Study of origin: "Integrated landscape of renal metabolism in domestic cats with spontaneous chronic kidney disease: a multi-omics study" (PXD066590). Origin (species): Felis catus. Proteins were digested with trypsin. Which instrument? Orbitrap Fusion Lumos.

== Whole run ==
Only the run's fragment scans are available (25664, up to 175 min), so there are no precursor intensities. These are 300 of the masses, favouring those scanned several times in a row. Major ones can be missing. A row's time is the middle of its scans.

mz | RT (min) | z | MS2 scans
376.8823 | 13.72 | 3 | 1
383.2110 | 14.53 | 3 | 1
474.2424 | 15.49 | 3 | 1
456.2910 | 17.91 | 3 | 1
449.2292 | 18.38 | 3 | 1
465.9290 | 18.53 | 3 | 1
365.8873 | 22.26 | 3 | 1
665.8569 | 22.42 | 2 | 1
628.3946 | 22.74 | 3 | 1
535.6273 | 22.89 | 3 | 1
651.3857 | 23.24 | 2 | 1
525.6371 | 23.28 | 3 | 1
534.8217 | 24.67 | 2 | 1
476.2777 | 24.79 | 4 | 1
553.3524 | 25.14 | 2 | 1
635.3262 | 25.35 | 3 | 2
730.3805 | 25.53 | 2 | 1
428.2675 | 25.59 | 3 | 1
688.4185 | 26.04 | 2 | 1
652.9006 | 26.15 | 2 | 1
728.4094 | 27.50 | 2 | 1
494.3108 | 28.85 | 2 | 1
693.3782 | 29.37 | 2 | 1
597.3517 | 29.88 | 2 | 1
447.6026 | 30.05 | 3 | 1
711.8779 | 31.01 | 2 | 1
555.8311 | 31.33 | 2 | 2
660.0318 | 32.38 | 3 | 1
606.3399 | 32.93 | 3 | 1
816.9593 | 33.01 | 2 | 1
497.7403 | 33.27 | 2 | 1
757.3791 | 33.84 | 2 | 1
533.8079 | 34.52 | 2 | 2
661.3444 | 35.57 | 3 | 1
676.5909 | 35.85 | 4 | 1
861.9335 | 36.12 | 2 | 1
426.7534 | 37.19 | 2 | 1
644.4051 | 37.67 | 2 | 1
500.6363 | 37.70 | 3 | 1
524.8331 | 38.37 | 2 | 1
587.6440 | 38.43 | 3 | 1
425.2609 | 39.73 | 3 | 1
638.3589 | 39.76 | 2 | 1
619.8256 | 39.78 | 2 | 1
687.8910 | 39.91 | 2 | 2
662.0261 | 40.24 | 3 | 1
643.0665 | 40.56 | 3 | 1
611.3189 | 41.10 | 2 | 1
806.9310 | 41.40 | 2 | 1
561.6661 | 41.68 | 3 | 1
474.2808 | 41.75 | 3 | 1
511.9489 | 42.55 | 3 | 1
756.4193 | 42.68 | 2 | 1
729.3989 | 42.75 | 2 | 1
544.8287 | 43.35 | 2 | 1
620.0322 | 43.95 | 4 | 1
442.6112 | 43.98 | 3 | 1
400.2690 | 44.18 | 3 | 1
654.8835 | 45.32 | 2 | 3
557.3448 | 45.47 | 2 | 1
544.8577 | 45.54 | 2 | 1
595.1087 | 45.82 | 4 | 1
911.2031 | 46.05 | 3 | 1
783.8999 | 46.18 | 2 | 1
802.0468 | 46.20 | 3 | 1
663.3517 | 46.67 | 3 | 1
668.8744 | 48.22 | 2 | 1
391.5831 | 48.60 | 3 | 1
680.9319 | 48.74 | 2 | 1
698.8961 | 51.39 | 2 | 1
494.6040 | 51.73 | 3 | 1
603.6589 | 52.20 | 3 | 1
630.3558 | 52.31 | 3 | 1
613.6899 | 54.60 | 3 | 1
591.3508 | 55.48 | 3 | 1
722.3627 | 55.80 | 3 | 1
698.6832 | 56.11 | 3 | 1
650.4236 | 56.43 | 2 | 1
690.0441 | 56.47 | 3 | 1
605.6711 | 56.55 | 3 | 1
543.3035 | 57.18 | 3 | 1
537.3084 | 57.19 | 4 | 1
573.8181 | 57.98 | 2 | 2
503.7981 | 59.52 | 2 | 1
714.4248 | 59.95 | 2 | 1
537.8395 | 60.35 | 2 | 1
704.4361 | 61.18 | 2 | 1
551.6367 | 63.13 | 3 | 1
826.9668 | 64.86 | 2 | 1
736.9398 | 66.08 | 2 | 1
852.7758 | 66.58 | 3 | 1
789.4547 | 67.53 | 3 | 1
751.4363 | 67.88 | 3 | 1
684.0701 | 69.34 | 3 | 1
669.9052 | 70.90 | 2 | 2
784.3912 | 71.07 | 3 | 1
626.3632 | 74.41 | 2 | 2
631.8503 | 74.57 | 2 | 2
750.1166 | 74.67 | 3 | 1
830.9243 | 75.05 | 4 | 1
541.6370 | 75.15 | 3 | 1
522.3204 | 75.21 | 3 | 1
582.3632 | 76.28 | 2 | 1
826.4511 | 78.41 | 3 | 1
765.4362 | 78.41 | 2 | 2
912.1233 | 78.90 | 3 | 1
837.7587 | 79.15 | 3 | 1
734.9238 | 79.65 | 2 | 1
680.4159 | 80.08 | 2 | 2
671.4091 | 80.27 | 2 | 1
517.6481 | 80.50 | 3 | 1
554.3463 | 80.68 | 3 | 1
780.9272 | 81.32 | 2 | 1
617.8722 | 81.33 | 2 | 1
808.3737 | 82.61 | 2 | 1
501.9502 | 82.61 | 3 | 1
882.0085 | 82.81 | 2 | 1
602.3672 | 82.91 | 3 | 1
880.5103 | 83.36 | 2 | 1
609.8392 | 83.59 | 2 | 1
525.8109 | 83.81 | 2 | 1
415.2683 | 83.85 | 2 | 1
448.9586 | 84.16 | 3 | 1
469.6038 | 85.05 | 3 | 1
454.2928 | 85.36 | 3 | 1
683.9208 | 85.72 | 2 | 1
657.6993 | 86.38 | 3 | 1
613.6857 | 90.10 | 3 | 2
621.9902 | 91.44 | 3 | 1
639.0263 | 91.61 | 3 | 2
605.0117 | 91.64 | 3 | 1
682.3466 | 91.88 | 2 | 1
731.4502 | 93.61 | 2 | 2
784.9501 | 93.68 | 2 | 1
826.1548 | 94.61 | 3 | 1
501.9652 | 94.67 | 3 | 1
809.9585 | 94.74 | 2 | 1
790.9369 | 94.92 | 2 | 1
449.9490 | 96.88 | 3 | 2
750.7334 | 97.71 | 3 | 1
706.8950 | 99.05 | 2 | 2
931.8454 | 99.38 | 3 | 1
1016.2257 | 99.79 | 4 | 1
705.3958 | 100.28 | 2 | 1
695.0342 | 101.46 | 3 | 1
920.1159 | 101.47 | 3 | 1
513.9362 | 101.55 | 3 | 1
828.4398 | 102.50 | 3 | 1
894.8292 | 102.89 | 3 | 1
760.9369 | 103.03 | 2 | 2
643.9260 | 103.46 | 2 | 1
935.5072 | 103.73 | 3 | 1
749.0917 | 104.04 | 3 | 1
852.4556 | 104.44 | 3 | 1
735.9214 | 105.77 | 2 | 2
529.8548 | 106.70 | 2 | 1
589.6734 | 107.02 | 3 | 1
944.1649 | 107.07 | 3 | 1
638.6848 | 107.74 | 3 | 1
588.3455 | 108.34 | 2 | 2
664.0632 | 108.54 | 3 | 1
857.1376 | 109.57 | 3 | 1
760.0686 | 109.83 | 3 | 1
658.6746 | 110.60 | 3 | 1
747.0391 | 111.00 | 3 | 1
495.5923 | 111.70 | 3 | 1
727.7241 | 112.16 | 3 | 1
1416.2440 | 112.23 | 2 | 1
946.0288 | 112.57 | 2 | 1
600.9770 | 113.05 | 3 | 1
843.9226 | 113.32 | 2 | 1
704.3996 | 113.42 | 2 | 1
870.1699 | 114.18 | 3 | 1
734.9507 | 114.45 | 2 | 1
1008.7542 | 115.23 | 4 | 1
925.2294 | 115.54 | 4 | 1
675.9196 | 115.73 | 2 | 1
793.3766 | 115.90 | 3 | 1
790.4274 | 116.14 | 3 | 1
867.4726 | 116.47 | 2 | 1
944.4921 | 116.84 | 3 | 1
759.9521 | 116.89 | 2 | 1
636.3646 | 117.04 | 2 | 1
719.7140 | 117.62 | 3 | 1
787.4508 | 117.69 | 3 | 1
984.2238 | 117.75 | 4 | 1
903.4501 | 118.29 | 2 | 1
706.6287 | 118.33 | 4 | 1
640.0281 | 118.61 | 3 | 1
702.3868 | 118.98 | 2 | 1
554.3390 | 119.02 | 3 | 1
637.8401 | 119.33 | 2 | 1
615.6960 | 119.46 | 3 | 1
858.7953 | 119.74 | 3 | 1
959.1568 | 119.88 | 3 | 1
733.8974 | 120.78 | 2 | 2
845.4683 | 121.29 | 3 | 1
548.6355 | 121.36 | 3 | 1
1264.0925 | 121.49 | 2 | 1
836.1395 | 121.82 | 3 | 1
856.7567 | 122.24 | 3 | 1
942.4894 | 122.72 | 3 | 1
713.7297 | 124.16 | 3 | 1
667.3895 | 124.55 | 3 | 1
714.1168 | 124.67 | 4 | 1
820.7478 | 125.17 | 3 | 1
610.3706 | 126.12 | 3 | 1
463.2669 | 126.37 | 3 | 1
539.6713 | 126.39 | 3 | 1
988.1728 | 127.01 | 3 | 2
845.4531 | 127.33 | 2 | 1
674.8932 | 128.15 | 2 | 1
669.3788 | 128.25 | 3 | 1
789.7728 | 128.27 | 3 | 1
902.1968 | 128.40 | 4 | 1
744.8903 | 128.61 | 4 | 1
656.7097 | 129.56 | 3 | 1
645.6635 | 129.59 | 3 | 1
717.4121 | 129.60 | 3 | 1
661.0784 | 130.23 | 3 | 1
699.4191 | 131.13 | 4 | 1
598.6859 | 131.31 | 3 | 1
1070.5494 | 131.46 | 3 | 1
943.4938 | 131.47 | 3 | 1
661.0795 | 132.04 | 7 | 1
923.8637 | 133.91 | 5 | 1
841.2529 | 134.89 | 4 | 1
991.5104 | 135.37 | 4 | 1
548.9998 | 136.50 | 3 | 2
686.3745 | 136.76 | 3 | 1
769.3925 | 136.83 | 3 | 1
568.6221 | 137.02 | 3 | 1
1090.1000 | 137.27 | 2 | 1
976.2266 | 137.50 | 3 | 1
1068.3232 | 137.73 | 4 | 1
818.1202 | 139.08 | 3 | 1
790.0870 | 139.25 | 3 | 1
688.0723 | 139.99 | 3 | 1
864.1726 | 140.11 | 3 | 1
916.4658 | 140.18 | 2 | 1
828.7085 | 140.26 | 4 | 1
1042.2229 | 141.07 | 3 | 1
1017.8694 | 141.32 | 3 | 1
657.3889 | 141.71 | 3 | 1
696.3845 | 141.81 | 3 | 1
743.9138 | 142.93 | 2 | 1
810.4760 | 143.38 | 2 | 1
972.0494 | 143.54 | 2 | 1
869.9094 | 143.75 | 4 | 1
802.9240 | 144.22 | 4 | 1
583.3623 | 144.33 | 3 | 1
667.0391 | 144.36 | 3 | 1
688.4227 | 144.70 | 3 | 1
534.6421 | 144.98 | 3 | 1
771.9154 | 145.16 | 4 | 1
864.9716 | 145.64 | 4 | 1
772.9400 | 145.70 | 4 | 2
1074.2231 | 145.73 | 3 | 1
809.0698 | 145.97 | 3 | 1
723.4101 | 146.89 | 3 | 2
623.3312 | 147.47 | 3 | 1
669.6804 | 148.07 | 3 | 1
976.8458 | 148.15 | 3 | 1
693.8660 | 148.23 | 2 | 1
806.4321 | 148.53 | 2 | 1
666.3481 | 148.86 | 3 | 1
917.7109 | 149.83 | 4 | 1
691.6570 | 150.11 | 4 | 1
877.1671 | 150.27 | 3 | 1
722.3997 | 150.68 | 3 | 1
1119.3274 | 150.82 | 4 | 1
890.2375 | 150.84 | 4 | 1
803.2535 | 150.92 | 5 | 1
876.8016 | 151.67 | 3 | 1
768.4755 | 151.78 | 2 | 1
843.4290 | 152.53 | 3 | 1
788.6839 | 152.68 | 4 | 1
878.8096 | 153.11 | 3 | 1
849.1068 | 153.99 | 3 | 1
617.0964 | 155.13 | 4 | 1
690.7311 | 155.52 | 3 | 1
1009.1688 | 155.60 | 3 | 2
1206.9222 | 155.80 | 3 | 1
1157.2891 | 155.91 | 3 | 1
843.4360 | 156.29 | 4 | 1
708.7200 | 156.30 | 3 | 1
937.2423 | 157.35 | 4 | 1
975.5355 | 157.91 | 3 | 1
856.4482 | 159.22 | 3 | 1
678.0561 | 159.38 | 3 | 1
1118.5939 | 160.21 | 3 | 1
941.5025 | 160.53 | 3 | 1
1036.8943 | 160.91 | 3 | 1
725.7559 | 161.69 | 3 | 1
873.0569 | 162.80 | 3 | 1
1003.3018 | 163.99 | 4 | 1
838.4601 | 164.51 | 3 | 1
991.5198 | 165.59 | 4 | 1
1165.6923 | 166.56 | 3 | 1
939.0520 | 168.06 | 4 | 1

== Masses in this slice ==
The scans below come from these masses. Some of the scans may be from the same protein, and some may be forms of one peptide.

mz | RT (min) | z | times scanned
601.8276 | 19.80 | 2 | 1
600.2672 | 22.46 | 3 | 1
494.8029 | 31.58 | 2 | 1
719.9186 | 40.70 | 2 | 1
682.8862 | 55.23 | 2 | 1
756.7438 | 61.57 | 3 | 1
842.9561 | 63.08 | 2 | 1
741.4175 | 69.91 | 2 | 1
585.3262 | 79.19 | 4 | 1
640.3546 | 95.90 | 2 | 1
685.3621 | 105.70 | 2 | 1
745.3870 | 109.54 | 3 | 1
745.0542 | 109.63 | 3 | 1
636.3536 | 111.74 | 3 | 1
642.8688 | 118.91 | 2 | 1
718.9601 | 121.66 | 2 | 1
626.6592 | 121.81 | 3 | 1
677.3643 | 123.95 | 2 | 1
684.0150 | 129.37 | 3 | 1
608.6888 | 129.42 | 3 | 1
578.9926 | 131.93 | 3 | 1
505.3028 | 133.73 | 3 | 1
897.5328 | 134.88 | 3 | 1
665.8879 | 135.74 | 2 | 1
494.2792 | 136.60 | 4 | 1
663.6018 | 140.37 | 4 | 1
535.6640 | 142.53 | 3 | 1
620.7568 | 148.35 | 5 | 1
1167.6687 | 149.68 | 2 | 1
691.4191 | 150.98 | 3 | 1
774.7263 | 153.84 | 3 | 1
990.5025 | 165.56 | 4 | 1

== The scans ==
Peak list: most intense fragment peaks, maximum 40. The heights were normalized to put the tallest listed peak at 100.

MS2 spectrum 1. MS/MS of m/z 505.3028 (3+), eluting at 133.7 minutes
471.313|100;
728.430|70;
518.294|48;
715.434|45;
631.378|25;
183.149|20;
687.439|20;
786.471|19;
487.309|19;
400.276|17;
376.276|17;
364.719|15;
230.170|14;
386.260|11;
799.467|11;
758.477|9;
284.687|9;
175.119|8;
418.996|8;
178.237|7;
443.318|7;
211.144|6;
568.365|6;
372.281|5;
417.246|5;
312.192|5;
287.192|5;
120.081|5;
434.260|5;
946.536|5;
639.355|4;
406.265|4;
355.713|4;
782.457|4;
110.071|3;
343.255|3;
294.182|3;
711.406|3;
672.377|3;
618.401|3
Best candidate: [+229.1629]-GLAPFAPITLER (very strong)
Source protein: Angiotensinogen (AGT, A0ABI7XUA2)
Peak identities: 120.081 immonium F; 175.119 y1; 183.149 int. PI-CO; 211.144 int. PI; 230.170 whole tag; 287.192 b1; 294.182 int. PIT-H2O; 312.192 int. PIT; 355.713 y6-H2O²⁺; 364.719 y6²⁺; 372.281 a2; 400.276 b2; 417.246 y3; 443.318 a3; 471.313 b3; 518.294 y4; 568.365 b4; 631.378 y5; 687.439 a5; 711.406 y6-NH3; 715.434 b5; 728.430 y6; 758.477 a6; 786.471 b6; 799.467 y7; 946.536 y8

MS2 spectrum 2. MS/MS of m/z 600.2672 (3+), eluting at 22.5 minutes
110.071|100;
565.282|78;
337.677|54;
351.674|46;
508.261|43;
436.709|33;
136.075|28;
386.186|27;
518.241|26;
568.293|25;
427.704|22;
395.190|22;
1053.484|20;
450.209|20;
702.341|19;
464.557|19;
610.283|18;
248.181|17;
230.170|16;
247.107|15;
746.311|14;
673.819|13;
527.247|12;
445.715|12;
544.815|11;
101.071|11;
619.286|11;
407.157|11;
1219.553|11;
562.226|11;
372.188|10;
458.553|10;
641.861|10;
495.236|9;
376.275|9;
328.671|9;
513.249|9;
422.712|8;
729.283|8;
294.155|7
Best candidate: [+229.1629]-YDGHSTYPSHQYD (very strong)
Source protein: NAD(P)-binding domain-containing protein (BLVRB, A0ABI8AMX9)
Peak identities: 101.071 immonium Q; 110.071 immonium H; 136.075 immonium Y; 230.170 whole tag; 351.674 b4²⁺; 386.186 b5-H2O²⁺; 395.190 b5²⁺; 407.157 y3-H2O; 436.709 b6-H2O²⁺; 445.715 b6²⁺; 450.209 int. PSHQ; 508.261 b2; 518.241 b7-H2O²⁺; 527.247 b7²⁺; 562.226 y4; 565.282 b3; 610.283 b9-H2O²⁺; 619.286 b9²⁺; 702.341 b4; 729.283 y6-NH3; 746.311 y6; 1053.484 b7; 1219.553 b9-H2O

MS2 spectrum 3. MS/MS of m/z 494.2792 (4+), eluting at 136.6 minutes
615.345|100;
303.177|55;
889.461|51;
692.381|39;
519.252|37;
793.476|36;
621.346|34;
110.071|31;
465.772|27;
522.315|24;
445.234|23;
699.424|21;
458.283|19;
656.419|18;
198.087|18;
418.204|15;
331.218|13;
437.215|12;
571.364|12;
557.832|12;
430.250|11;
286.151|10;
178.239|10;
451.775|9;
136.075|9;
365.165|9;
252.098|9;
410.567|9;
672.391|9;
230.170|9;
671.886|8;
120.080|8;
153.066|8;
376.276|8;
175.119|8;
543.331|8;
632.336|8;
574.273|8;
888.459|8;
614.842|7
Best candidate: [+229.1629]-AEIIHHLADLLTDQR (very strong)
Source protein: Delta-1-pyrroline-5-carboxylate synthase (ALDH18A1, A0ABI7WVH9)
Peak identities: 110.071 immonium H; 175.119 y1; 230.170 whole tag; 286.151 y2-NH3; 303.177 y2; 410.567 b9³⁺; 418.204 y3; 430.250 b2; 437.215 int. HLAD; 465.772 b6²⁺; 519.252 y4; 522.315 b7²⁺; 543.331 b3; 557.832 b8²⁺; 615.345 b9²⁺; 632.336 y5; 656.419 b4; 671.886 b10²⁺; 672.391 b10²⁺ M+1; 793.476 b5

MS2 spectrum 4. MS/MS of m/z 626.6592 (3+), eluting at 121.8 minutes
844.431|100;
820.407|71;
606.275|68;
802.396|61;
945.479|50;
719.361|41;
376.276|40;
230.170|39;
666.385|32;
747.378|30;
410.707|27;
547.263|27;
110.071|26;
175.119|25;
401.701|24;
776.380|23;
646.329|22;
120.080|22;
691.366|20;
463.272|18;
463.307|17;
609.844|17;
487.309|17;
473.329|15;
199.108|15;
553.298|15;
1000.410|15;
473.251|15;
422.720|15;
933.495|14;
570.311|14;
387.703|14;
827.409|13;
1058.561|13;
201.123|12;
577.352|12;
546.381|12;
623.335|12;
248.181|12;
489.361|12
Best candidate: [+229.1629]-DTC[+57.0215]LTITPTVWGER (very strong)
Source protein: Carbohydrate kinase FGGY N-terminal domain-containing protein (A0ABI7ZVS4)
Peak identities: 175.119 y1; 199.108 int. TP; 201.123 int. TV; 230.170 whole tag; 422.720 y7²⁺; 547.263 y4; 606.275 b3; 646.329 y5; 691.366 a4; 719.361 b4; 747.378 y6; 802.396 b5-H2O; 820.407 b5; 827.409 y7-NH3; 844.431 y7; 933.495 b6; 945.479 y8; 1058.561 y9

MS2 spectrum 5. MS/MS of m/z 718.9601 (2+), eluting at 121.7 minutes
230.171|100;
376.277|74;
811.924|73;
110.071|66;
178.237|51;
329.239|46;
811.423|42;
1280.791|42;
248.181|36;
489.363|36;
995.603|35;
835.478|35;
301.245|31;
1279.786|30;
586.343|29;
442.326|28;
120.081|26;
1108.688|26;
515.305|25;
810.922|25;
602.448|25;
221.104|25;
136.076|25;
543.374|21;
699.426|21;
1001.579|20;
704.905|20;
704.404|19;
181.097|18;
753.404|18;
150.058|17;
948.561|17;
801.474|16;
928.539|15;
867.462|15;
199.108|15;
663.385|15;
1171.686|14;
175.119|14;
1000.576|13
Best candidate: [+229.1629]-VITYELIK[+229.1629] (very strong)
Source protein: long-chain-fatty-acid--CoA ligase (SLC27A2, A0ABI7Y324)
Peak identities: 136.076 immonium Y; 230.171 whole tag; 301.245 a1; 329.239 b1; 376.277 y1; 442.326 b2; 489.363 y2; 543.374 b3; 602.448 y3; 835.478 b5; 948.561 b6; 995.603 y6; 1108.688 y7

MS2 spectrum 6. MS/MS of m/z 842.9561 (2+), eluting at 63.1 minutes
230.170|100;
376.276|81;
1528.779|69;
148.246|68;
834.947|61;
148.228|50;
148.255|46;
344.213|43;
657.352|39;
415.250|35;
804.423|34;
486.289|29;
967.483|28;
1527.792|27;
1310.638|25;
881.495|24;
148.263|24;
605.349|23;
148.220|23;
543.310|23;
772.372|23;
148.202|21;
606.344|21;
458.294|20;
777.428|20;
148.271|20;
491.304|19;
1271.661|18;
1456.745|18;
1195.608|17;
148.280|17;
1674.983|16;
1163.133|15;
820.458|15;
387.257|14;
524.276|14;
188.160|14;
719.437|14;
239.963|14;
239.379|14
Best candidate: [+229.1629]-NAAGNFYINDK[+229.1629] (very strong)
Source protein: Multifunctional fusion protein (ALDH4A1, A0ABI7YPM2)
Peak identities: 230.170 whole tag; 344.213 b1; 376.276 y1; 387.257 a2; 415.250 b2; 458.294 a3; 486.289 b3; 491.304 y2; 543.310 b4; 605.349 y3; 657.352 b5; 804.423 b6; 881.495 y5; 967.483 b7

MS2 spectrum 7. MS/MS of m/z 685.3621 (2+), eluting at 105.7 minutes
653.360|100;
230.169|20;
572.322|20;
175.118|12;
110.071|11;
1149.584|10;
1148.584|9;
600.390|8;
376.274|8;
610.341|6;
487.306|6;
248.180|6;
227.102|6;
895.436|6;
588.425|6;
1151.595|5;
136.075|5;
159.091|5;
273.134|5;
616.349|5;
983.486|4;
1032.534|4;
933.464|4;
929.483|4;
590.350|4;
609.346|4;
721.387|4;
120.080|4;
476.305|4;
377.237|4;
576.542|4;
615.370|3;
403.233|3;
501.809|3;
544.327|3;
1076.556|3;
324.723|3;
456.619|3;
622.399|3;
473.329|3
Best candidate: [+229.1629]-FVNMM[+15.9949]EVVR (strong)
Source protein: Glutathione hydrolase (GGT1, A0ABI7Z0N0)
Peak identities: 120.080 immonium F; 175.118 y1; 230.169 whole tag; 377.237 b1; 476.305 b2; 590.350 b3; 653.360 prec-CH4SO²⁺; 721.387 b4; 929.483 y8-CH4SO; 933.464 b6-CH4SO; 1032.534 b7-CH4SO

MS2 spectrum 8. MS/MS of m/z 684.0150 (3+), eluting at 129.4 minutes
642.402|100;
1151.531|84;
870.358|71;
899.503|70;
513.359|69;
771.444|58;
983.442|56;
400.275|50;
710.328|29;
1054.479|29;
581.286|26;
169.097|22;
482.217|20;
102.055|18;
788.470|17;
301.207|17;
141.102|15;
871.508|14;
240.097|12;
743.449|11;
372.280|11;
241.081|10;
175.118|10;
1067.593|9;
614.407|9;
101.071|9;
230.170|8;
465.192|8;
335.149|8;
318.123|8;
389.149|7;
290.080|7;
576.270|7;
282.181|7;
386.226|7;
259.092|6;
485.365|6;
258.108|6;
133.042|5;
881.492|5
Best candidate: [+229.1629]-AVIEEQPALC[+57.0215]EVFC[+57.0215]R (very strong)
Source protein: Glutathione hydrolase (GGT1, A0ABI7Z0N0)
Peak identities: 101.071 immonium Q; 102.055 immonium E; 133.042 immonium C(cam); 141.102 int. PA-CO; 169.097 int. PA; 175.118 y1; 230.170 whole tag; 240.097 int. EQ-H2O; 241.081 int. EE-H2O; 258.108 int. EQ; 259.092 int. EE; 282.181 int. PAL; 290.080 int. C[+57.0215]E; 301.207 b1; 318.123 y2-NH3; 335.149 y2; 372.280 a2; 389.149 int. C[+57.0215]EV; 400.275 b2; 465.192 y3-NH3; 482.217 y3; 485.365 a3; 513.359 b3; 576.270 y9²⁺; 581.286 y4; 614.407 a4; 642.402 b4; 710.328 y5; 743.449 a5; 771.444 b5; 870.358 y6; 871.508 a6; 881.492 b6-H2O; 899.503 b6; 983.442 y7; 1054.479 y8; 1067.593 b8; 1151.531 y9

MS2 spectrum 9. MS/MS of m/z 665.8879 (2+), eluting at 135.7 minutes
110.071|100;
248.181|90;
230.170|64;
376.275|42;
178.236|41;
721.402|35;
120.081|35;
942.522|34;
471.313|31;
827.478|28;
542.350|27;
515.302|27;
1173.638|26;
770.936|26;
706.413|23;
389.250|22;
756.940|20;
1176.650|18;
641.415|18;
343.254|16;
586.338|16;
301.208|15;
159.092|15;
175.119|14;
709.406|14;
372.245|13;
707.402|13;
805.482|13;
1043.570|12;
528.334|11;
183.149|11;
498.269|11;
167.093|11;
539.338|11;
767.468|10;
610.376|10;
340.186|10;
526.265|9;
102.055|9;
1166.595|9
Best candidate: [+229.1629]-LQGLWDTLR (very strong)
Source protein: Spectrin beta chain (SPTB, A0ABI8ABE0)
Peak identities: 159.092 immonium W; 175.119 y1; 230.170 whole tag; 343.254 b1; 389.250 y3; 471.313 b2; 528.334 b3; 641.415 b4; 942.522 b6; 1043.570 b7

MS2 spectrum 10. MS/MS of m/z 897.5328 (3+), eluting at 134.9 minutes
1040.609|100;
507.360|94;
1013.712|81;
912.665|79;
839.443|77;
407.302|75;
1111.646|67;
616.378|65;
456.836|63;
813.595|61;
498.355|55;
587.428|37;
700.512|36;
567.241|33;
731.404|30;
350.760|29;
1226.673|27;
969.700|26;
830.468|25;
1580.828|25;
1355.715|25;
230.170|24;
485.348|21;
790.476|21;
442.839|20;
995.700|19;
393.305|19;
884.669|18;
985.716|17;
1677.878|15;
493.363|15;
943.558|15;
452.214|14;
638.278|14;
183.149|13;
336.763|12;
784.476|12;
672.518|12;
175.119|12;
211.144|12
Best candidate: [+229.1629]-K[+229.1629]ILVTPPQEDAPLVDITNIR (very strong)
Source protein: Transketolase (TKT, A0ABI7YVR3)
Peak identities: 175.119 y1; 183.149 int. PL-CO; 211.144 int. PL; 230.170 whole tag; 350.760 b2²⁺; 407.302 b3²⁺; 452.214 int. PPQE; 456.836 b4²⁺; 498.355 b5-H2O²⁺; 507.360 b5²⁺; 567.241 int. PPQED; 587.428 b1; 616.378 y5; 638.278 int. PPQEDA; 672.518 a2; 700.512 b2; 731.404 y6; 790.476 b10²⁺; 813.595 b3; 830.468 y7; 839.443 y15²⁺; 884.669 a4; 912.665 b4; 943.558 y8; 985.716 a5; 995.700 b5-H2O; 1013.712 b5; 1040.609 y9; 1111.646 y10; 1226.673 y11; 1355.715 y12; 1580.828 y14; 1677.878 y15

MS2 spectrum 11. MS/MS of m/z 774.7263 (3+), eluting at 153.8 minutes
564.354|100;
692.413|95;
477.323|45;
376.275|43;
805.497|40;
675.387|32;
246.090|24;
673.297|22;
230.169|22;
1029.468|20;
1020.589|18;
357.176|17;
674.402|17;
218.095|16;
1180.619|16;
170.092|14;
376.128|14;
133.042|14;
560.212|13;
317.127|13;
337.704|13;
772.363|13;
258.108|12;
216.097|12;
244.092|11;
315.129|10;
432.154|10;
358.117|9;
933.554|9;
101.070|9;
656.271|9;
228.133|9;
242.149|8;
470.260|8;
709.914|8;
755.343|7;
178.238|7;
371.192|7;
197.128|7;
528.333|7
Best candidate: NMADQIVQEIC[+57.0215]SQIQSTK[+229.1629] (very strong)
Source protein: Transketolase (TKT, A0ABI7YVR3)
Peak identities: 101.070 immonium Q; 133.042 immonium C(cam); 216.097 int. SQ; 218.095 a2; 228.133 int. VQ; 230.169 whole tag; 242.149 int. QI; 244.092 int. DQ; 246.090 b2; 258.108 int. QE; 315.129 int. ADQ; 317.127 b3; 337.704 y4-H2O²⁺; 357.176 int. DQI; 358.117 int. C[+57.0215]SQ-H2O; 371.192 int. QEI; 376.128 int. C[+57.0215]SQ; 376.275 y1; 432.154 b4; 470.260 int. IVQE; 477.323 y2; 560.212 b5; 564.354 y3; 656.271 b6-NH3; 673.297 b6; 674.402 y4-H2O; 675.387 y4-NH3; 692.413 y4; 755.343 b7-NH3; 772.363 b7; 805.497 y5; 933.554 y6; 1020.589 y7; 1029.468 b9; 1180.619 y8

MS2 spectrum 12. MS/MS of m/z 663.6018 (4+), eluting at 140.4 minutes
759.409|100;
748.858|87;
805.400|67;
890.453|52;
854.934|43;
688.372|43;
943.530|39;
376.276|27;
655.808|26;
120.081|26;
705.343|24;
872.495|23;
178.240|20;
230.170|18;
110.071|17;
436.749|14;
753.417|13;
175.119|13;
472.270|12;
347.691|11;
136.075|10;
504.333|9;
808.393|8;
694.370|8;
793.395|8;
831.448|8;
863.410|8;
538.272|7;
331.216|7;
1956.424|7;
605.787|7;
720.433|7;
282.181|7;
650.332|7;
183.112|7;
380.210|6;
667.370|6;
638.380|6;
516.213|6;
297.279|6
Best candidate: [+229.1629]-TIEDAIAVLSVTEEAADRHPER (very strong)
Source protein: Coiled-coil domain-containing protein (PRKRIP1, A0ABI8ASY5)
Peak identities: 110.071 immonium H; 175.119 y1; 230.170 whole tag; 331.216 b1; 347.691 y5²⁺; 538.272 y4; 655.808 y11²⁺; 688.372 b4; 694.370 y5; 705.343 y12²⁺; 748.858 y13²⁺; 759.409 b5; 805.400 y14²⁺; 854.934 y15²⁺; 863.410 y7-NH3; 872.495 b6; 890.453 y16²⁺; 943.530 b7

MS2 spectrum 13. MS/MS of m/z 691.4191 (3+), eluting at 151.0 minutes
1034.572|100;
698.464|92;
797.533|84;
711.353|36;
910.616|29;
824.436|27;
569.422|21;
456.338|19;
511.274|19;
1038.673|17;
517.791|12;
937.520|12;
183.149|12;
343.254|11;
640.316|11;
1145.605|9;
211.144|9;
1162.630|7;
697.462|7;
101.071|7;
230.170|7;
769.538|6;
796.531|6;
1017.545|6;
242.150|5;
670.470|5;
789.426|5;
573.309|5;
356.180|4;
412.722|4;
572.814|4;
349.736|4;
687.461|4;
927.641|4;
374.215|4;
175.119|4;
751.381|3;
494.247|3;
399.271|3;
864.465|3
Best candidate: [+229.1629]-ILIEVLQPLIAEHQAR (very strong)
Source protein: Tryptophan--tRNA ligase, cytoplasmic (WARS1, A0ABI7XNA1)
Peak identities: 101.071 immonium Q; 175.119 y1; 183.149 int. PL-CO; 211.144 int. PL; 230.170 whole tag; 242.150 int. LQ; 343.254 b1; 356.180 y6²⁺; 374.215 y3; 412.722 y7²⁺; 456.338 b2; 494.247 y4-NH3; 511.274 y4; 517.791 y9²⁺; 569.422 b3; 572.814 y10-H2O²⁺; 573.309 y10-NH3²⁺; 640.316 y5; 670.470 a4; 698.464 b4; 711.353 y6; 769.538 a5; 797.533 b5; 824.436 y7; 910.616 b6; 937.520 y8; 1017.545 y9-NH3; 1034.572 y9; 1038.673 b7; 1145.605 y10-NH3; 1162.630 y10

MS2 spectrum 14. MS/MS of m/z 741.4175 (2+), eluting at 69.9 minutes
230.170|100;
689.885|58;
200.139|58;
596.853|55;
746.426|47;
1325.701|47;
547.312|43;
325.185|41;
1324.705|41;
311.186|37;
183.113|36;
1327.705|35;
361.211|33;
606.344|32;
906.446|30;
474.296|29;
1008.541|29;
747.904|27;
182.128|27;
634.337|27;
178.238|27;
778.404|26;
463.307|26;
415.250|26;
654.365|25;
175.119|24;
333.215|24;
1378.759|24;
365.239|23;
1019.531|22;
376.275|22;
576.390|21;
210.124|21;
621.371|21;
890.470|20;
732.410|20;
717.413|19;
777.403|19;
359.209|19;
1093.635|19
Best candidate: [+229.1629]-MLSSEELSK[+229.1629] (very strong)
Source protein: Eukaryotic translation initiation factor 4 gamma 1 (EIF4G1, A0ABI7YJP0)
Peak identities: 230.170 whole tag; 333.215 a1; 361.211 b1; 376.275 y1; 463.307 y2; 474.296 b2; 576.390 y3; 732.410 prec-H2O²⁺; 777.403 b5; 906.446 b6; 1008.541 y7; 1019.531 b7

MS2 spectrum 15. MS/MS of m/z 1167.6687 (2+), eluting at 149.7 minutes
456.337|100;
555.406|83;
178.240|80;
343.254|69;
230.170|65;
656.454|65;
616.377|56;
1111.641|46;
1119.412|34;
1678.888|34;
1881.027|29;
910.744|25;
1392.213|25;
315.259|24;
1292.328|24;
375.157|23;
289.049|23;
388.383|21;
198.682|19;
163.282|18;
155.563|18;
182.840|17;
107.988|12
Best candidate: [+229.1629]-ILVTPPQEDAPLVDITNIR picked at isotope +1 (strong)
Source protein: Transketolase (TKT, A0ABI7YVR3)
Peak identities: 230.170 whole tag; 315.259 a1; 343.254 b1; 456.337 b2; 555.406 b3; 616.377 y5; 656.454 b4; 1111.641 y10

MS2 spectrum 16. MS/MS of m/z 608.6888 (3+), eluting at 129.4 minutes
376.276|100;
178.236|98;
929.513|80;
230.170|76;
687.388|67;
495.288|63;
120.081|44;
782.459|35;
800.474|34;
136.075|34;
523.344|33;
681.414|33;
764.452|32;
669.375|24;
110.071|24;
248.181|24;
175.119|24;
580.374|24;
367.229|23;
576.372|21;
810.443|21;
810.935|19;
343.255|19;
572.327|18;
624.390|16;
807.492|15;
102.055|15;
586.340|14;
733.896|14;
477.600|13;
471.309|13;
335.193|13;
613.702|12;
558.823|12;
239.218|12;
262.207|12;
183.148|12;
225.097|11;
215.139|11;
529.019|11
Best candidate: [+229.1629]-IQDTIEITGTFK[+229.1629] (very strong)
Source protein: long-chain-fatty-acid--CoA ligase (SLC27A2, A0ABI7Y324)
Peak identities: 102.055 immonium E; 120.081 immonium F; 215.139 int. TI; 230.170 whole tag; 343.255 b1; 376.276 y1; 471.309 b2; 523.344 y2; 586.340 b3; 624.390 y3; 669.375 b4-H2O; 681.414 y4; 687.388 b4; 764.452 y5-H2O; 782.459 y5; 800.474 b5; 929.513 b6

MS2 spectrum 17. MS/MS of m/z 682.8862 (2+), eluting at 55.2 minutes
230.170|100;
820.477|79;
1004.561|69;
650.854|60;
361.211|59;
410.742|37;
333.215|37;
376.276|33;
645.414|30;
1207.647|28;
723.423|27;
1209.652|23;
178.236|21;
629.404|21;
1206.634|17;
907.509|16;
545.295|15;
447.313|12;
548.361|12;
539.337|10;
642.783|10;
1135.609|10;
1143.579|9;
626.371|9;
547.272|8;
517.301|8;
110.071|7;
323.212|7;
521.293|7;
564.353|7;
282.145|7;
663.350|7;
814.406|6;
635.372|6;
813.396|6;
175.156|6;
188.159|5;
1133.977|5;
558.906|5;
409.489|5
Best candidate: [+229.1629]-MPSPPSYK[+229.1629] (very strong)
Source protein: Transketolase (TKT, A0ABI7YVR3)
Peak identities: 230.170 whole tag; 282.145 int. PSP; 333.215 a1; 361.211 b1; 376.276 y1; 410.742 y5²⁺; 517.301 a3; 539.337 y2; 545.295 b3; 626.371 y3; 723.423 y4; 820.477 y5; 907.509 y6; 1004.561 y7

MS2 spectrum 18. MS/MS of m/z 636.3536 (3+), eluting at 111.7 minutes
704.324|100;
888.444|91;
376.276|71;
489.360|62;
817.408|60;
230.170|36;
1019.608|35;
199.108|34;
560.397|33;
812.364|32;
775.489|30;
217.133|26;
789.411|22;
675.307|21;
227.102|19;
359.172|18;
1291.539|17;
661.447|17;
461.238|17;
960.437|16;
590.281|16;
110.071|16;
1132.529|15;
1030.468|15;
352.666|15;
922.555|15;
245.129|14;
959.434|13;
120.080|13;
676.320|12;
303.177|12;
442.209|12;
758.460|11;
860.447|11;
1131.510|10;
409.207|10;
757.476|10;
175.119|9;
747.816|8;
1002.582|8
Best candidate: [+229.1629]-AC[+57.0215]ENLAPFNTALK[+229.1629] (very strong)
Source protein: Aminoacyl tRNA synthase complex-interacting multifunctional protein 2 (AIMP2, A0ABI7WM67)
Peak identities: 120.080 immonium F; 217.133 int. PF-CO; 230.170 whole tag; 245.129 int. PF; 359.172 int. PFN; 376.276 y1; 461.238 b2; 489.360 y2; 560.397 y3; 590.281 b3; 661.447 y4; 704.324 b4; 757.476 y5-H2O; 758.460 y5-NH3; 775.489 y5; 789.411 a5; 817.408 b5; 860.447 a6; 888.444 b6; 922.555 y6; 1002.582 y7-NH3; 1019.608 y7

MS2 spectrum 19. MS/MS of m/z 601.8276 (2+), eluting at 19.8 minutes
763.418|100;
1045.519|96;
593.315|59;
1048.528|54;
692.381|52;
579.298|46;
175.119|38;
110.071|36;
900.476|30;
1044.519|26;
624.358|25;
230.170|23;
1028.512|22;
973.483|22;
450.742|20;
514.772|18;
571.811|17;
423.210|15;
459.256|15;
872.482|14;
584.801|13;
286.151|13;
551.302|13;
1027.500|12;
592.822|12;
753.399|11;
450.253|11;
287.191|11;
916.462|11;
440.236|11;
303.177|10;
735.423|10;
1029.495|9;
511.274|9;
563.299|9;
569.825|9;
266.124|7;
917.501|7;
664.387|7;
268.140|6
Best candidate: [+229.1629]-GYELAHQR (very strong)
Source protein: Glutathione hydrolase (GGT1, A0ABI7Z0N0)
Peak identities: 110.071 immonium H; 175.119 y1; 230.170 whole tag; 266.124 int. HQ; 286.151 y2-NH3; 287.191 b1; 303.177 y2; 423.210 y3-NH3; 440.236 y3; 450.253 b2; 450.742 b6²⁺; 511.274 y4; 514.772 b7²⁺; 551.302 a3; 579.298 b3; 592.822 prec-H2O²⁺; 593.315 prec-NH3²⁺; 624.358 y5; 664.387 a4; 692.381 b4; 735.423 a5; 753.399 y6; 763.418 b5; 872.482 a6; 900.476 b6; 916.462 y7

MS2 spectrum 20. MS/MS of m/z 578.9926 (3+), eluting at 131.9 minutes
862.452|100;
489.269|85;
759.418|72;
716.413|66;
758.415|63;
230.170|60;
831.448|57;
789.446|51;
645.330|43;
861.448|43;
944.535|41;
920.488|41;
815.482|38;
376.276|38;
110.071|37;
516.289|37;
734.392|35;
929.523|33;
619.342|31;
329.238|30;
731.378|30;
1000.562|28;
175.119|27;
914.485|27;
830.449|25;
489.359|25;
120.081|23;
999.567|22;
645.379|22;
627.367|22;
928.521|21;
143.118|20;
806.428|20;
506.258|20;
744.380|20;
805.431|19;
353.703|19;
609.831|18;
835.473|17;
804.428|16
Best candidate: [+229.1629]-VAASSAVMGLIETTR (very strong)
Source protein: Enoyl-CoA hydratase domain containing 2 (ECHDC2, A0ABI7ZA72)
Peak identities: 175.119 y1; 230.170 whole tag; 329.238 b1; 506.258 y4; 619.342 y5; 627.367 b5-H2O; 645.379 b5; 716.413 b6; 789.446 y7; 815.482 b7; 920.488 y8; 928.521 b8-H2O

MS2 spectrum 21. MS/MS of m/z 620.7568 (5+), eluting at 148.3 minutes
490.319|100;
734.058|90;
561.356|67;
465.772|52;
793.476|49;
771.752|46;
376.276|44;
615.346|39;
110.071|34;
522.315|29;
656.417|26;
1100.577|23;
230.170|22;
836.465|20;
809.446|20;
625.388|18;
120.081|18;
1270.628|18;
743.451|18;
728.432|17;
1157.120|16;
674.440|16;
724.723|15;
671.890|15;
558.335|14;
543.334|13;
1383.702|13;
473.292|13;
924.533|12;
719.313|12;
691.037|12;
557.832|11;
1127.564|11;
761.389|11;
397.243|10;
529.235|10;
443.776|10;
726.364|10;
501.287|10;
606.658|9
Against scan 3, this peptide measures about 1125.66 Da heavier. Shared peaks include that scan's b3, b4, b5, b6²⁺, b7²⁺, b8²⁺, b9²⁺ and b10²⁺.
Best candidate: [+229.1629]-AEIIHHLADLLTDQRDEILLANK[+229.1629] (very strong)
Source protein: Delta-1-pyrroline-5-carboxylate synthase (ALDH18A1, A0ABI7WVH9)
Peak identities: 110.071 immonium H; 230.170 whole tag; 376.276 y1; 397.243 b5²⁺; 465.772 b6²⁺; 473.292 y2-NH3; 490.319 y2; 522.315 b7²⁺; 529.235 int. QRDE; 543.334 b3; 557.832 b8²⁺; 558.335 b8²⁺ M+1; 561.356 y3; 615.346 b9²⁺; 656.417 b4; 671.890 b10²⁺; 674.440 y4; 691.037 b16³⁺; 728.432 b11²⁺; 734.058 b17³⁺; 771.752 b18³⁺; 793.476 b5; 809.446 b19³⁺; 836.465 b13²⁺; 1100.577 b17²⁺; 1157.120 b18²⁺

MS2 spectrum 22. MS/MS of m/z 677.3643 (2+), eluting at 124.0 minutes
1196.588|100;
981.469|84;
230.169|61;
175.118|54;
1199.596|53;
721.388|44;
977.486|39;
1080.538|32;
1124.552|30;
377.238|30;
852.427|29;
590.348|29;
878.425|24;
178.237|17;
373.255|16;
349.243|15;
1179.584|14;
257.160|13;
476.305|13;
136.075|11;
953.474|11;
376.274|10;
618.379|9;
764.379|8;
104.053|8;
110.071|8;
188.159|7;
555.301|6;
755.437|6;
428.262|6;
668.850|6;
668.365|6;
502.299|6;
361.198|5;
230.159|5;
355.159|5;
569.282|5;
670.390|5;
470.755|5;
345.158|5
Against scan 7, the neutral mass is about 16.00 Da lighter. Shared peaks include that scan's b1, b2, b3, b4 and y1.
Best candidate: [+229.1629]-FVNMMEVVR (very strong)
Source protein: Glutathione hydrolase (GGT1, A0ABI7Z0N0)
Peak identities: 104.053 immonium M; 175.118 y1; 230.169 whole tag; 257.160 y2-NH3; 345.158 int. VNM; 349.243 a1; 373.255 y3; 377.238 b1; 476.305 b2; 502.299 y4; 590.348 b3; 668.850 prec-NH3²⁺; 721.388 b4; 764.379 y6; 852.427 b5; 878.425 y7; 953.474 a6; 977.486 y8; 981.469 b6; 1080.538 b7

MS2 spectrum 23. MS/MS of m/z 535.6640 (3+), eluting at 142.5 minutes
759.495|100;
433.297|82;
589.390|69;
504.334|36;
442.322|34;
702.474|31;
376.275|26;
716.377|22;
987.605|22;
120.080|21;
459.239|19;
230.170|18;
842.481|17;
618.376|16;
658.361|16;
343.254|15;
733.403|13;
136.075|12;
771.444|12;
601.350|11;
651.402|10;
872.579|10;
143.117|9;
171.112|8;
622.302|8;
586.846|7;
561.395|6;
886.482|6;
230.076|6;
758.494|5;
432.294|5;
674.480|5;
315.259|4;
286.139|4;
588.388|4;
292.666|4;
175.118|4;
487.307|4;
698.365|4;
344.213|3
Best candidate: [+229.1629]-LVFLGLDNAGK[+229.1629] (very strong)
Source protein: small monomeric GTPase (SAR1A, A0ABI7YVJ0)
Peak identities: 120.080 immonium F; 143.117 int. LG-CO; 171.112 int. LG; 230.076 int. DN; 230.170 whole tag; 286.139 int. GLD; 315.259 a1; 343.254 b1; 376.275 y1; 433.297 y2; 442.322 b2; 487.307 y3-NH3; 504.334 y3; 561.395 a3; 589.390 b3; 601.350 y4-NH3; 618.376 y4; 674.480 a4; 702.474 b4; 716.377 y5-NH3; 733.403 y5; 759.495 b5; 872.579 b6; 886.482 y7-NH3; 987.605 b7

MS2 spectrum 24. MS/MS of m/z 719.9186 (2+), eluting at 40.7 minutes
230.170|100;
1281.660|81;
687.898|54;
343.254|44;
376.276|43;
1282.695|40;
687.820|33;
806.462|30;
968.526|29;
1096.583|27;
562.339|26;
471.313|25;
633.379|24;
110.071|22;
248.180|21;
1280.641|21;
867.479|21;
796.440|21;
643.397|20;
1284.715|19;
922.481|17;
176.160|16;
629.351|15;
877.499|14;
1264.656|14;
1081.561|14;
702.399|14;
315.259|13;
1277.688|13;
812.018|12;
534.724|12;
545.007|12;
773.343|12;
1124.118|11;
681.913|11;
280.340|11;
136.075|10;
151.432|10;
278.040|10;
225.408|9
Best candidate: [+229.1629]-LQTAYAGEK[+229.1629] (very strong)
Source protein: Spectrin beta chain (SPTB, A0ABI8ABE0)
Peak identities: 136.075 immonium Y; 230.170 whole tag; 315.259 a1; 343.254 b1; 376.276 y1; 471.313 b2; 562.339 y3; 633.379 y4; 643.397 b4; 796.440 y5; 806.462 b5; 867.479 y6; 877.499 b6; 968.526 y7; 1096.583 y8

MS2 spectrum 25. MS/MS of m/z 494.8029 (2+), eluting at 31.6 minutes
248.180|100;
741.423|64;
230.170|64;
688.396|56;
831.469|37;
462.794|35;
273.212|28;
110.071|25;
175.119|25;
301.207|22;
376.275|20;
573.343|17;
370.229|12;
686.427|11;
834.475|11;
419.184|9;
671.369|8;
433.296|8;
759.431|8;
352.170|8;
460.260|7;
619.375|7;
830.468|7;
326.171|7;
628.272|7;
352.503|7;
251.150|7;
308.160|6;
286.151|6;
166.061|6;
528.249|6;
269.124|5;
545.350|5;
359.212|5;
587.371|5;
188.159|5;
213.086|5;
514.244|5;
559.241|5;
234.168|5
Best candidate: [+229.1629]-ETLLAGR (strong)
Source protein: Major facilitator superfamily (MFS) profile domain-containing protein (SLC2A13, A0ABI7YPZ4)
Peak identities: 175.119 y1; 230.170 whole tag; 286.151 y3-NH3; 359.212 b1; 460.260 b2; 545.350 a3; 573.343 b3; 686.427 b4

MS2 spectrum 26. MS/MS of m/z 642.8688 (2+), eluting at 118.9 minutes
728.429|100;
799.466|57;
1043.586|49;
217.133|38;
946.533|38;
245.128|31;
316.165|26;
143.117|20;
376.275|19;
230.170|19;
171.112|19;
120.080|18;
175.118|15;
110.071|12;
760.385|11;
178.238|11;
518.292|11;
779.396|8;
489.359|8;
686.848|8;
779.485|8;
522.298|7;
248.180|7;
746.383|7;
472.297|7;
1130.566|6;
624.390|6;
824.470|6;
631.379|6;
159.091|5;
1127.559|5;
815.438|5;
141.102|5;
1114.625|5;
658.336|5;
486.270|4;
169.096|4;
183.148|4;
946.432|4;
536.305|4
Compared with scan 1, the neutral mass is about 229.16 Da lighter. The peaks in common include that scan's y1, y4, y5, y6, y7 and y8. Shifted by that mass: scan 1's b2 to 171.112, b5 to 486.270.
Best candidate: GLAPFAPITLER (very strong)
Source protein: Angiotensinogen (AGT, A0ABI7XUA2)
Peak identities: 120.080 immonium F; 141.102 int. AP-CO; 143.117 a2; 169.096 int. AP; 171.112 b2; 175.118 y1; 217.133 int. PF-CO; 245.128 int. PF; 316.165 int. APF; 486.270 b5; 518.292 y4; 522.298 y9²⁺; 631.379 y5; 728.429 y6; 799.466 y7; 946.533 y8; 1043.586 y9; 1114.625 y10

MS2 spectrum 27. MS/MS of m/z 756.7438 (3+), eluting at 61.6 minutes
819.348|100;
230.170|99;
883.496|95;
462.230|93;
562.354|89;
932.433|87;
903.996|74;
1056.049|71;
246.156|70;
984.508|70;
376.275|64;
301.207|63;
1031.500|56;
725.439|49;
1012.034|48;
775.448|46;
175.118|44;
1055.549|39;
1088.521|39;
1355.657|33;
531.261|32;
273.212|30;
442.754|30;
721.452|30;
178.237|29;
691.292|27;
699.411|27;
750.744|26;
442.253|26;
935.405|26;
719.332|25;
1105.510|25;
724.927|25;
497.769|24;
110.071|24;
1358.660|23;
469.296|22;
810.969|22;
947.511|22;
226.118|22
Best candidate: [+229.1629]-APAIRPGGTLGLSEAADSEAR (very strong)
Source protein: FACT complex subunit SSRP1 (TNKS1BP1, A0ABI7YJM3)
Peak identities: 175.118 y1; 230.170 whole tag; 246.156 y2; 273.212 a1; 301.207 b1; 462.230 y4; 469.296 b3; 719.332 y7; 721.452 b5-NH3; 750.744 prec-H2O³⁺; 775.448 b14²⁺; 810.969 b15²⁺; 903.996 b17²⁺; 935.405 y9; 947.511 b18²⁺; 984.508 y20²⁺; 1012.034 b19²⁺; 1105.510 y11; 1358.660 y14-H2O
Likely also present: [+229.1629]-GDEC[+57.0215]QLVGPAQPSHWK[+229.1629] [z=3] - 376.275 y1; 531.261 b3; 562.354 y2; 691.292 b4; 699.411 y3; 819.348 b5; 883.496 y5; 932.433 b6; 1031.500 b7; 1088.521 b8

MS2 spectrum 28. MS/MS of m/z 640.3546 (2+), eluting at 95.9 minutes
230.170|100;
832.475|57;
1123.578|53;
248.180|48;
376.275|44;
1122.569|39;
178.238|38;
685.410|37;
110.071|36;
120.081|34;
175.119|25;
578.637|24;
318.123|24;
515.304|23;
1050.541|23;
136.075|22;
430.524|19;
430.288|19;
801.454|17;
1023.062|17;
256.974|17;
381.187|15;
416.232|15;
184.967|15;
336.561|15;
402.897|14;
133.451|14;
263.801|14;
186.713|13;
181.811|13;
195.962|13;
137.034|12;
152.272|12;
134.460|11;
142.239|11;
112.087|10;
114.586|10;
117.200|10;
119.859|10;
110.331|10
Best candidate: [+229.1629]-GEVGLFIC[+57.0215]R (very strong)
Source protein: long-chain-fatty-acid--CoA ligase (SLC27A2, A0ABI7Y324)
Peak identities: 112.087 immonium R-NH3; 120.081 immonium F; 175.119 y1; 230.170 whole tag; 318.123 y2-NH3; 416.232 b2; 515.304 b3; 685.410 b5; 832.475 b6

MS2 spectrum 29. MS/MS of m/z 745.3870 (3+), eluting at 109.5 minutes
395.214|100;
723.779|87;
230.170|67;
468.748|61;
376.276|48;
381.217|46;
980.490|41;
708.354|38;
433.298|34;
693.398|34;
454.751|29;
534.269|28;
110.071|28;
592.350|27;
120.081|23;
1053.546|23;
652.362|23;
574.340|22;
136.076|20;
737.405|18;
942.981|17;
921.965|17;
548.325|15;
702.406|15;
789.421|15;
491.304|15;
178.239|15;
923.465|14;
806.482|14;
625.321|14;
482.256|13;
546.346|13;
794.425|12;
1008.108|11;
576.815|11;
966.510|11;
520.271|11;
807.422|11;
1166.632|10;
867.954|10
Best candidate: [+229.1629]-HDLGHFMLSC[+57.0215]LTTDK[+229.1629] picked at isotope +1 (very strong)
Source protein: NAD(P)-binding domain-containing protein (BLVRB, A0ABI8AMX9)
Peak identities: 110.071 immonium H; 120.081 immonium F; 230.170 whole tag; 376.276 y1; 395.214 b5²⁺; 468.748 b6²⁺; 482.256 b2; 491.304 y2; 534.269 b7²⁺; 574.340 y3-H2O; 592.350 y3; 625.321 b9-H2O²⁺; 652.362 b4; 693.398 y4; 789.421 b5; 806.482 y5; 966.510 y6; 1053.546 y7; 1166.632 y8

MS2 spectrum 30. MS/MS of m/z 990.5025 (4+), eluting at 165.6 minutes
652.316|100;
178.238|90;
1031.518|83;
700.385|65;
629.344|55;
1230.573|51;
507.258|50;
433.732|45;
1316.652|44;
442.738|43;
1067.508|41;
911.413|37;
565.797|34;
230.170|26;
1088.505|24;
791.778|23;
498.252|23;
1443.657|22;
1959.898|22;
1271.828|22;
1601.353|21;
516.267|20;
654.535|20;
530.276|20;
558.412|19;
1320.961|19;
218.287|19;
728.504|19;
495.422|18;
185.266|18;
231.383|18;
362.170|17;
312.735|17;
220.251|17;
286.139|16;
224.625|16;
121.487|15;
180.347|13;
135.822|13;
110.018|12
Best candidate: [+229.1629]-GENVATTEVADIVGLVDFVQEVNVYGVC[+57.0215]VPGHEGR picked at isotope +1 (strong)
Source protein: long-chain-fatty-acid--CoA ligase (SLC27A2, A0ABI7Y324)
Peak identities: 230.170 whole tag; 286.139 int. VAD; 362.170 int. VDF; 530.276 b3; 629.344 b4; 652.316 y6; 700.385 b5; 911.413 y8; 1031.518 b8; 1067.508 y10; 1230.573 y11; 1316.652 b11

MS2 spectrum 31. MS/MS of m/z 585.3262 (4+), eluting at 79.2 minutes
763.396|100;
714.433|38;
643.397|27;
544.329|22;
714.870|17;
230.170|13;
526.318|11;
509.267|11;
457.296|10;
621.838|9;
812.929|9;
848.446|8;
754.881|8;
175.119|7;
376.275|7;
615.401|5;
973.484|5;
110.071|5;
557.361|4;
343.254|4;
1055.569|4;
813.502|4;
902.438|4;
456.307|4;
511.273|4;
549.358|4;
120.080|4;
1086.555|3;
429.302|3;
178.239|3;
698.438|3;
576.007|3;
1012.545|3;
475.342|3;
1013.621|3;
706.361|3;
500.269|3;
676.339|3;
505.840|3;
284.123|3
Best candidate: [+229.1629]-GGLSVAVPGEIRGYELAHQR (very strong)
Source protein: Glutathione hydrolase (GGT1, A0ABI7Z0N0)
Peak identities: 110.071 immonium H; 175.119 y1; 230.170 whole tag; 284.123 int. PGE; 429.302 a3; 457.296 b3; 509.267 y13³⁺; 511.273 y4; 526.318 b4-H2O; 544.329 b4; 615.401 a5; 621.838 y10²⁺; 643.397 b5; 706.361 y12-NH3²⁺; 714.433 b6; 714.870 y12²⁺; 754.881 y13-NH3²⁺; 763.396 y13²⁺; 812.929 y14²⁺; 813.502 b7; 848.446 y15²⁺; 973.484 y8

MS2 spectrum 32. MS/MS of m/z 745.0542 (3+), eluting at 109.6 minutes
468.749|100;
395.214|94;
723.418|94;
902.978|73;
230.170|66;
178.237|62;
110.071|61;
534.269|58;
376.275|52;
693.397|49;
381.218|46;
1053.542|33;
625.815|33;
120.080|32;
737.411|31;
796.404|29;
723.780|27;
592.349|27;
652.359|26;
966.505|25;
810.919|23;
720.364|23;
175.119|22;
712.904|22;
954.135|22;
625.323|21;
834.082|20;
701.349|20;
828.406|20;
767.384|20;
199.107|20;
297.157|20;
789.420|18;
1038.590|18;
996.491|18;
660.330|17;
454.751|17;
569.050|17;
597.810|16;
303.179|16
Best candidate: [+229.1629]-HDLGHFMLSC[+57.0215]LTTDK[+229.1629] (very strong)
Source protein: NAD(P)-binding domain-containing protein (BLVRB, A0ABI8AMX9)
Peak identities: 110.071 immonium H; 120.080 immonium F; 230.170 whole tag; 376.275 y1; 395.214 b5²⁺; 468.749 b6²⁺; 534.269 b7²⁺; 592.349 y3; 625.323 b9-H2O²⁺; 652.359 b4; 693.397 y4; 789.420 b5; 966.505 y6; 1053.542 y7

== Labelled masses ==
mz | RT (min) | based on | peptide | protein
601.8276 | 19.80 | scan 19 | [+229.1629]-GYELAHQR | GGT1
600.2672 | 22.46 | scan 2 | [+229.1629]-YDGHSTYPSHQYD | BLVRB
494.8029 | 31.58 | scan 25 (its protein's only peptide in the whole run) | [+229.1629]-ETLLAGR | SLC2A13 (rests on one peptide)
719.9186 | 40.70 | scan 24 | [+229.1629]-LQTAYAGEK[+229.1629] | SPTB
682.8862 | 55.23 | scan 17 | [+229.1629]-MPSPPSYK[+229.1629] | TKT
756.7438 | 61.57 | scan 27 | [+229.1629]-APAIRPGGTLGLSEAADSEAR | TNKS1BP1
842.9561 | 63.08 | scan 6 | [+229.1629]-NAAGNFYINDK[+229.1629] | ALDH4A1
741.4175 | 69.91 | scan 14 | [+229.1629]-MLSSEELSK[+229.1629] | EIF4G1
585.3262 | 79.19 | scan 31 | [+229.1629]-GGLSVAVPGEIRGYELAHQR | GGT1
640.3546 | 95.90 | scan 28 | [+229.1629]-GEVGLFIC[+57.0215]R | SLC27A2
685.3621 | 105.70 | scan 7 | [+229.1629]-FVNMM[+15.9949]EVVR | GGT1
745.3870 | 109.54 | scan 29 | [+229.1629]-HDLGHFMLSC[+57.0215]LTTDK[+229.1629] picked at isotope +1 | BLVRB
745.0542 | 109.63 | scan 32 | [+229.1629]-HDLGHFMLSC[+57.0215]LTTDK[+229.1629] | BLVRB
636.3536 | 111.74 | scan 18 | [+229.1629]-AC[+57.0215]ENLAPFNTALK[+229.1629] | AIMP2
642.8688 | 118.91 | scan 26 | GLAPFAPITLER | AGT
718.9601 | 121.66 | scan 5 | [+229.1629]-VITYELIK[+229.1629] | SLC27A2
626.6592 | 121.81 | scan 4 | [+229.1629]-DTC[+57.0215]LTITPTVWGER | Carbohydrate kinase FGGY N-terminal domain-containing protein (A0ABI7ZVS4)
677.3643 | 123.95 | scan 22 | [+229.1629]-FVNMMEVVR | GGT1
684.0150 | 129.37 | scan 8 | [+229.1629]-AVIEEQPALC[+57.0215]EVFC[+57.0215]R | GGT1
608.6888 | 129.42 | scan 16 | [+229.1629]-IQDTIEITGTFK[+229.1629] | SLC27A2
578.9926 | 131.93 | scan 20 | [+229.1629]-VAASSAVMGLIETTR | ECHDC2
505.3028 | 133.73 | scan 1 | [+229.1629]-GLAPFAPITLER | AGT
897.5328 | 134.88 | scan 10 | [+229.1629]-K[+229.1629]ILVTPPQEDAPLVDITNIR | TKT
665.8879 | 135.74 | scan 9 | [+229.1629]-LQGLWDTLR | SPTB
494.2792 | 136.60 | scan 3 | [+229.1629]-AEIIHHLADLLTDQR | ALDH18A1
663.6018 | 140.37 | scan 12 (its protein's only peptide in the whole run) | [+229.1629]-TIEDAIAVLSVTEEAADRHPER | PRKRIP1 (rests on one peptide)
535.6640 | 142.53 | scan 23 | [+229.1629]-LVFLGLDNAGK[+229.1629] | SAR1A
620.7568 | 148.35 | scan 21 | [+229.1629]-AEIIHHLADLLTDQRDEILLANK[+229.1629] | ALDH18A1
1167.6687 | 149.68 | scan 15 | [+229.1629]-ILVTPPQEDAPLVDITNIR picked at isotope +1 | TKT
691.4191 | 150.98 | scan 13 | [+229.1629]-ILIEVLQPLIAEHQAR | WARS1
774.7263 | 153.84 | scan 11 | NMADQIVQEIC[+57.0215]SQIQSTK[+229.1629] | TKT
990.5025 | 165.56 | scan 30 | [+229.1629]-GENVATTEVADIVGLVDFVQEVNVYGVC[+57.0215]VPGHEGR picked at isotope +1 | SLC27A2

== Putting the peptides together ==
- Scans 2, 29 and 32: 2 peptides of NAD(P)-binding domain-containing protein (BLVRB, A0ABI8AMX9). These scans cover residues 201-228 of its 228 residues.
- Scans 3 and 21: 2 peptides of Delta-1-pyrroline-5-carboxylate synthase (ALDH18A1, A0ABI7WVH9). These scans cover residues 388-410 of its 797 residues.
- Scans 5, 16, 28 and 30: 4 peptides of long-chain-fatty-acid--CoA ligase (SLC27A2, A0ABI7Y324). These scans cover residues 391-398, 420-428, 489-523 and 561-572 of its 620 residues.
- Scans 7, 8, 19, 22 and 31: 4 peptides of Glutathione hydrolase (GGT1, A0ABI7Z0N0). These scans cover residues 127-146, 182-196 and 334-342 of its 568 residues.
- Scans 9 and 24: 2 peptides of Spectrin beta chain (SPTB, A0ABI8ABE0). These scans cover residues 1562-1570 and 1862-1870 of its 2326 residues.
- Scans 10, 11, 15 and 17: 4 peptides of Transketolase (TKT, A0ABI7YVR3). These scans cover residues 328-373 of its 686 residues.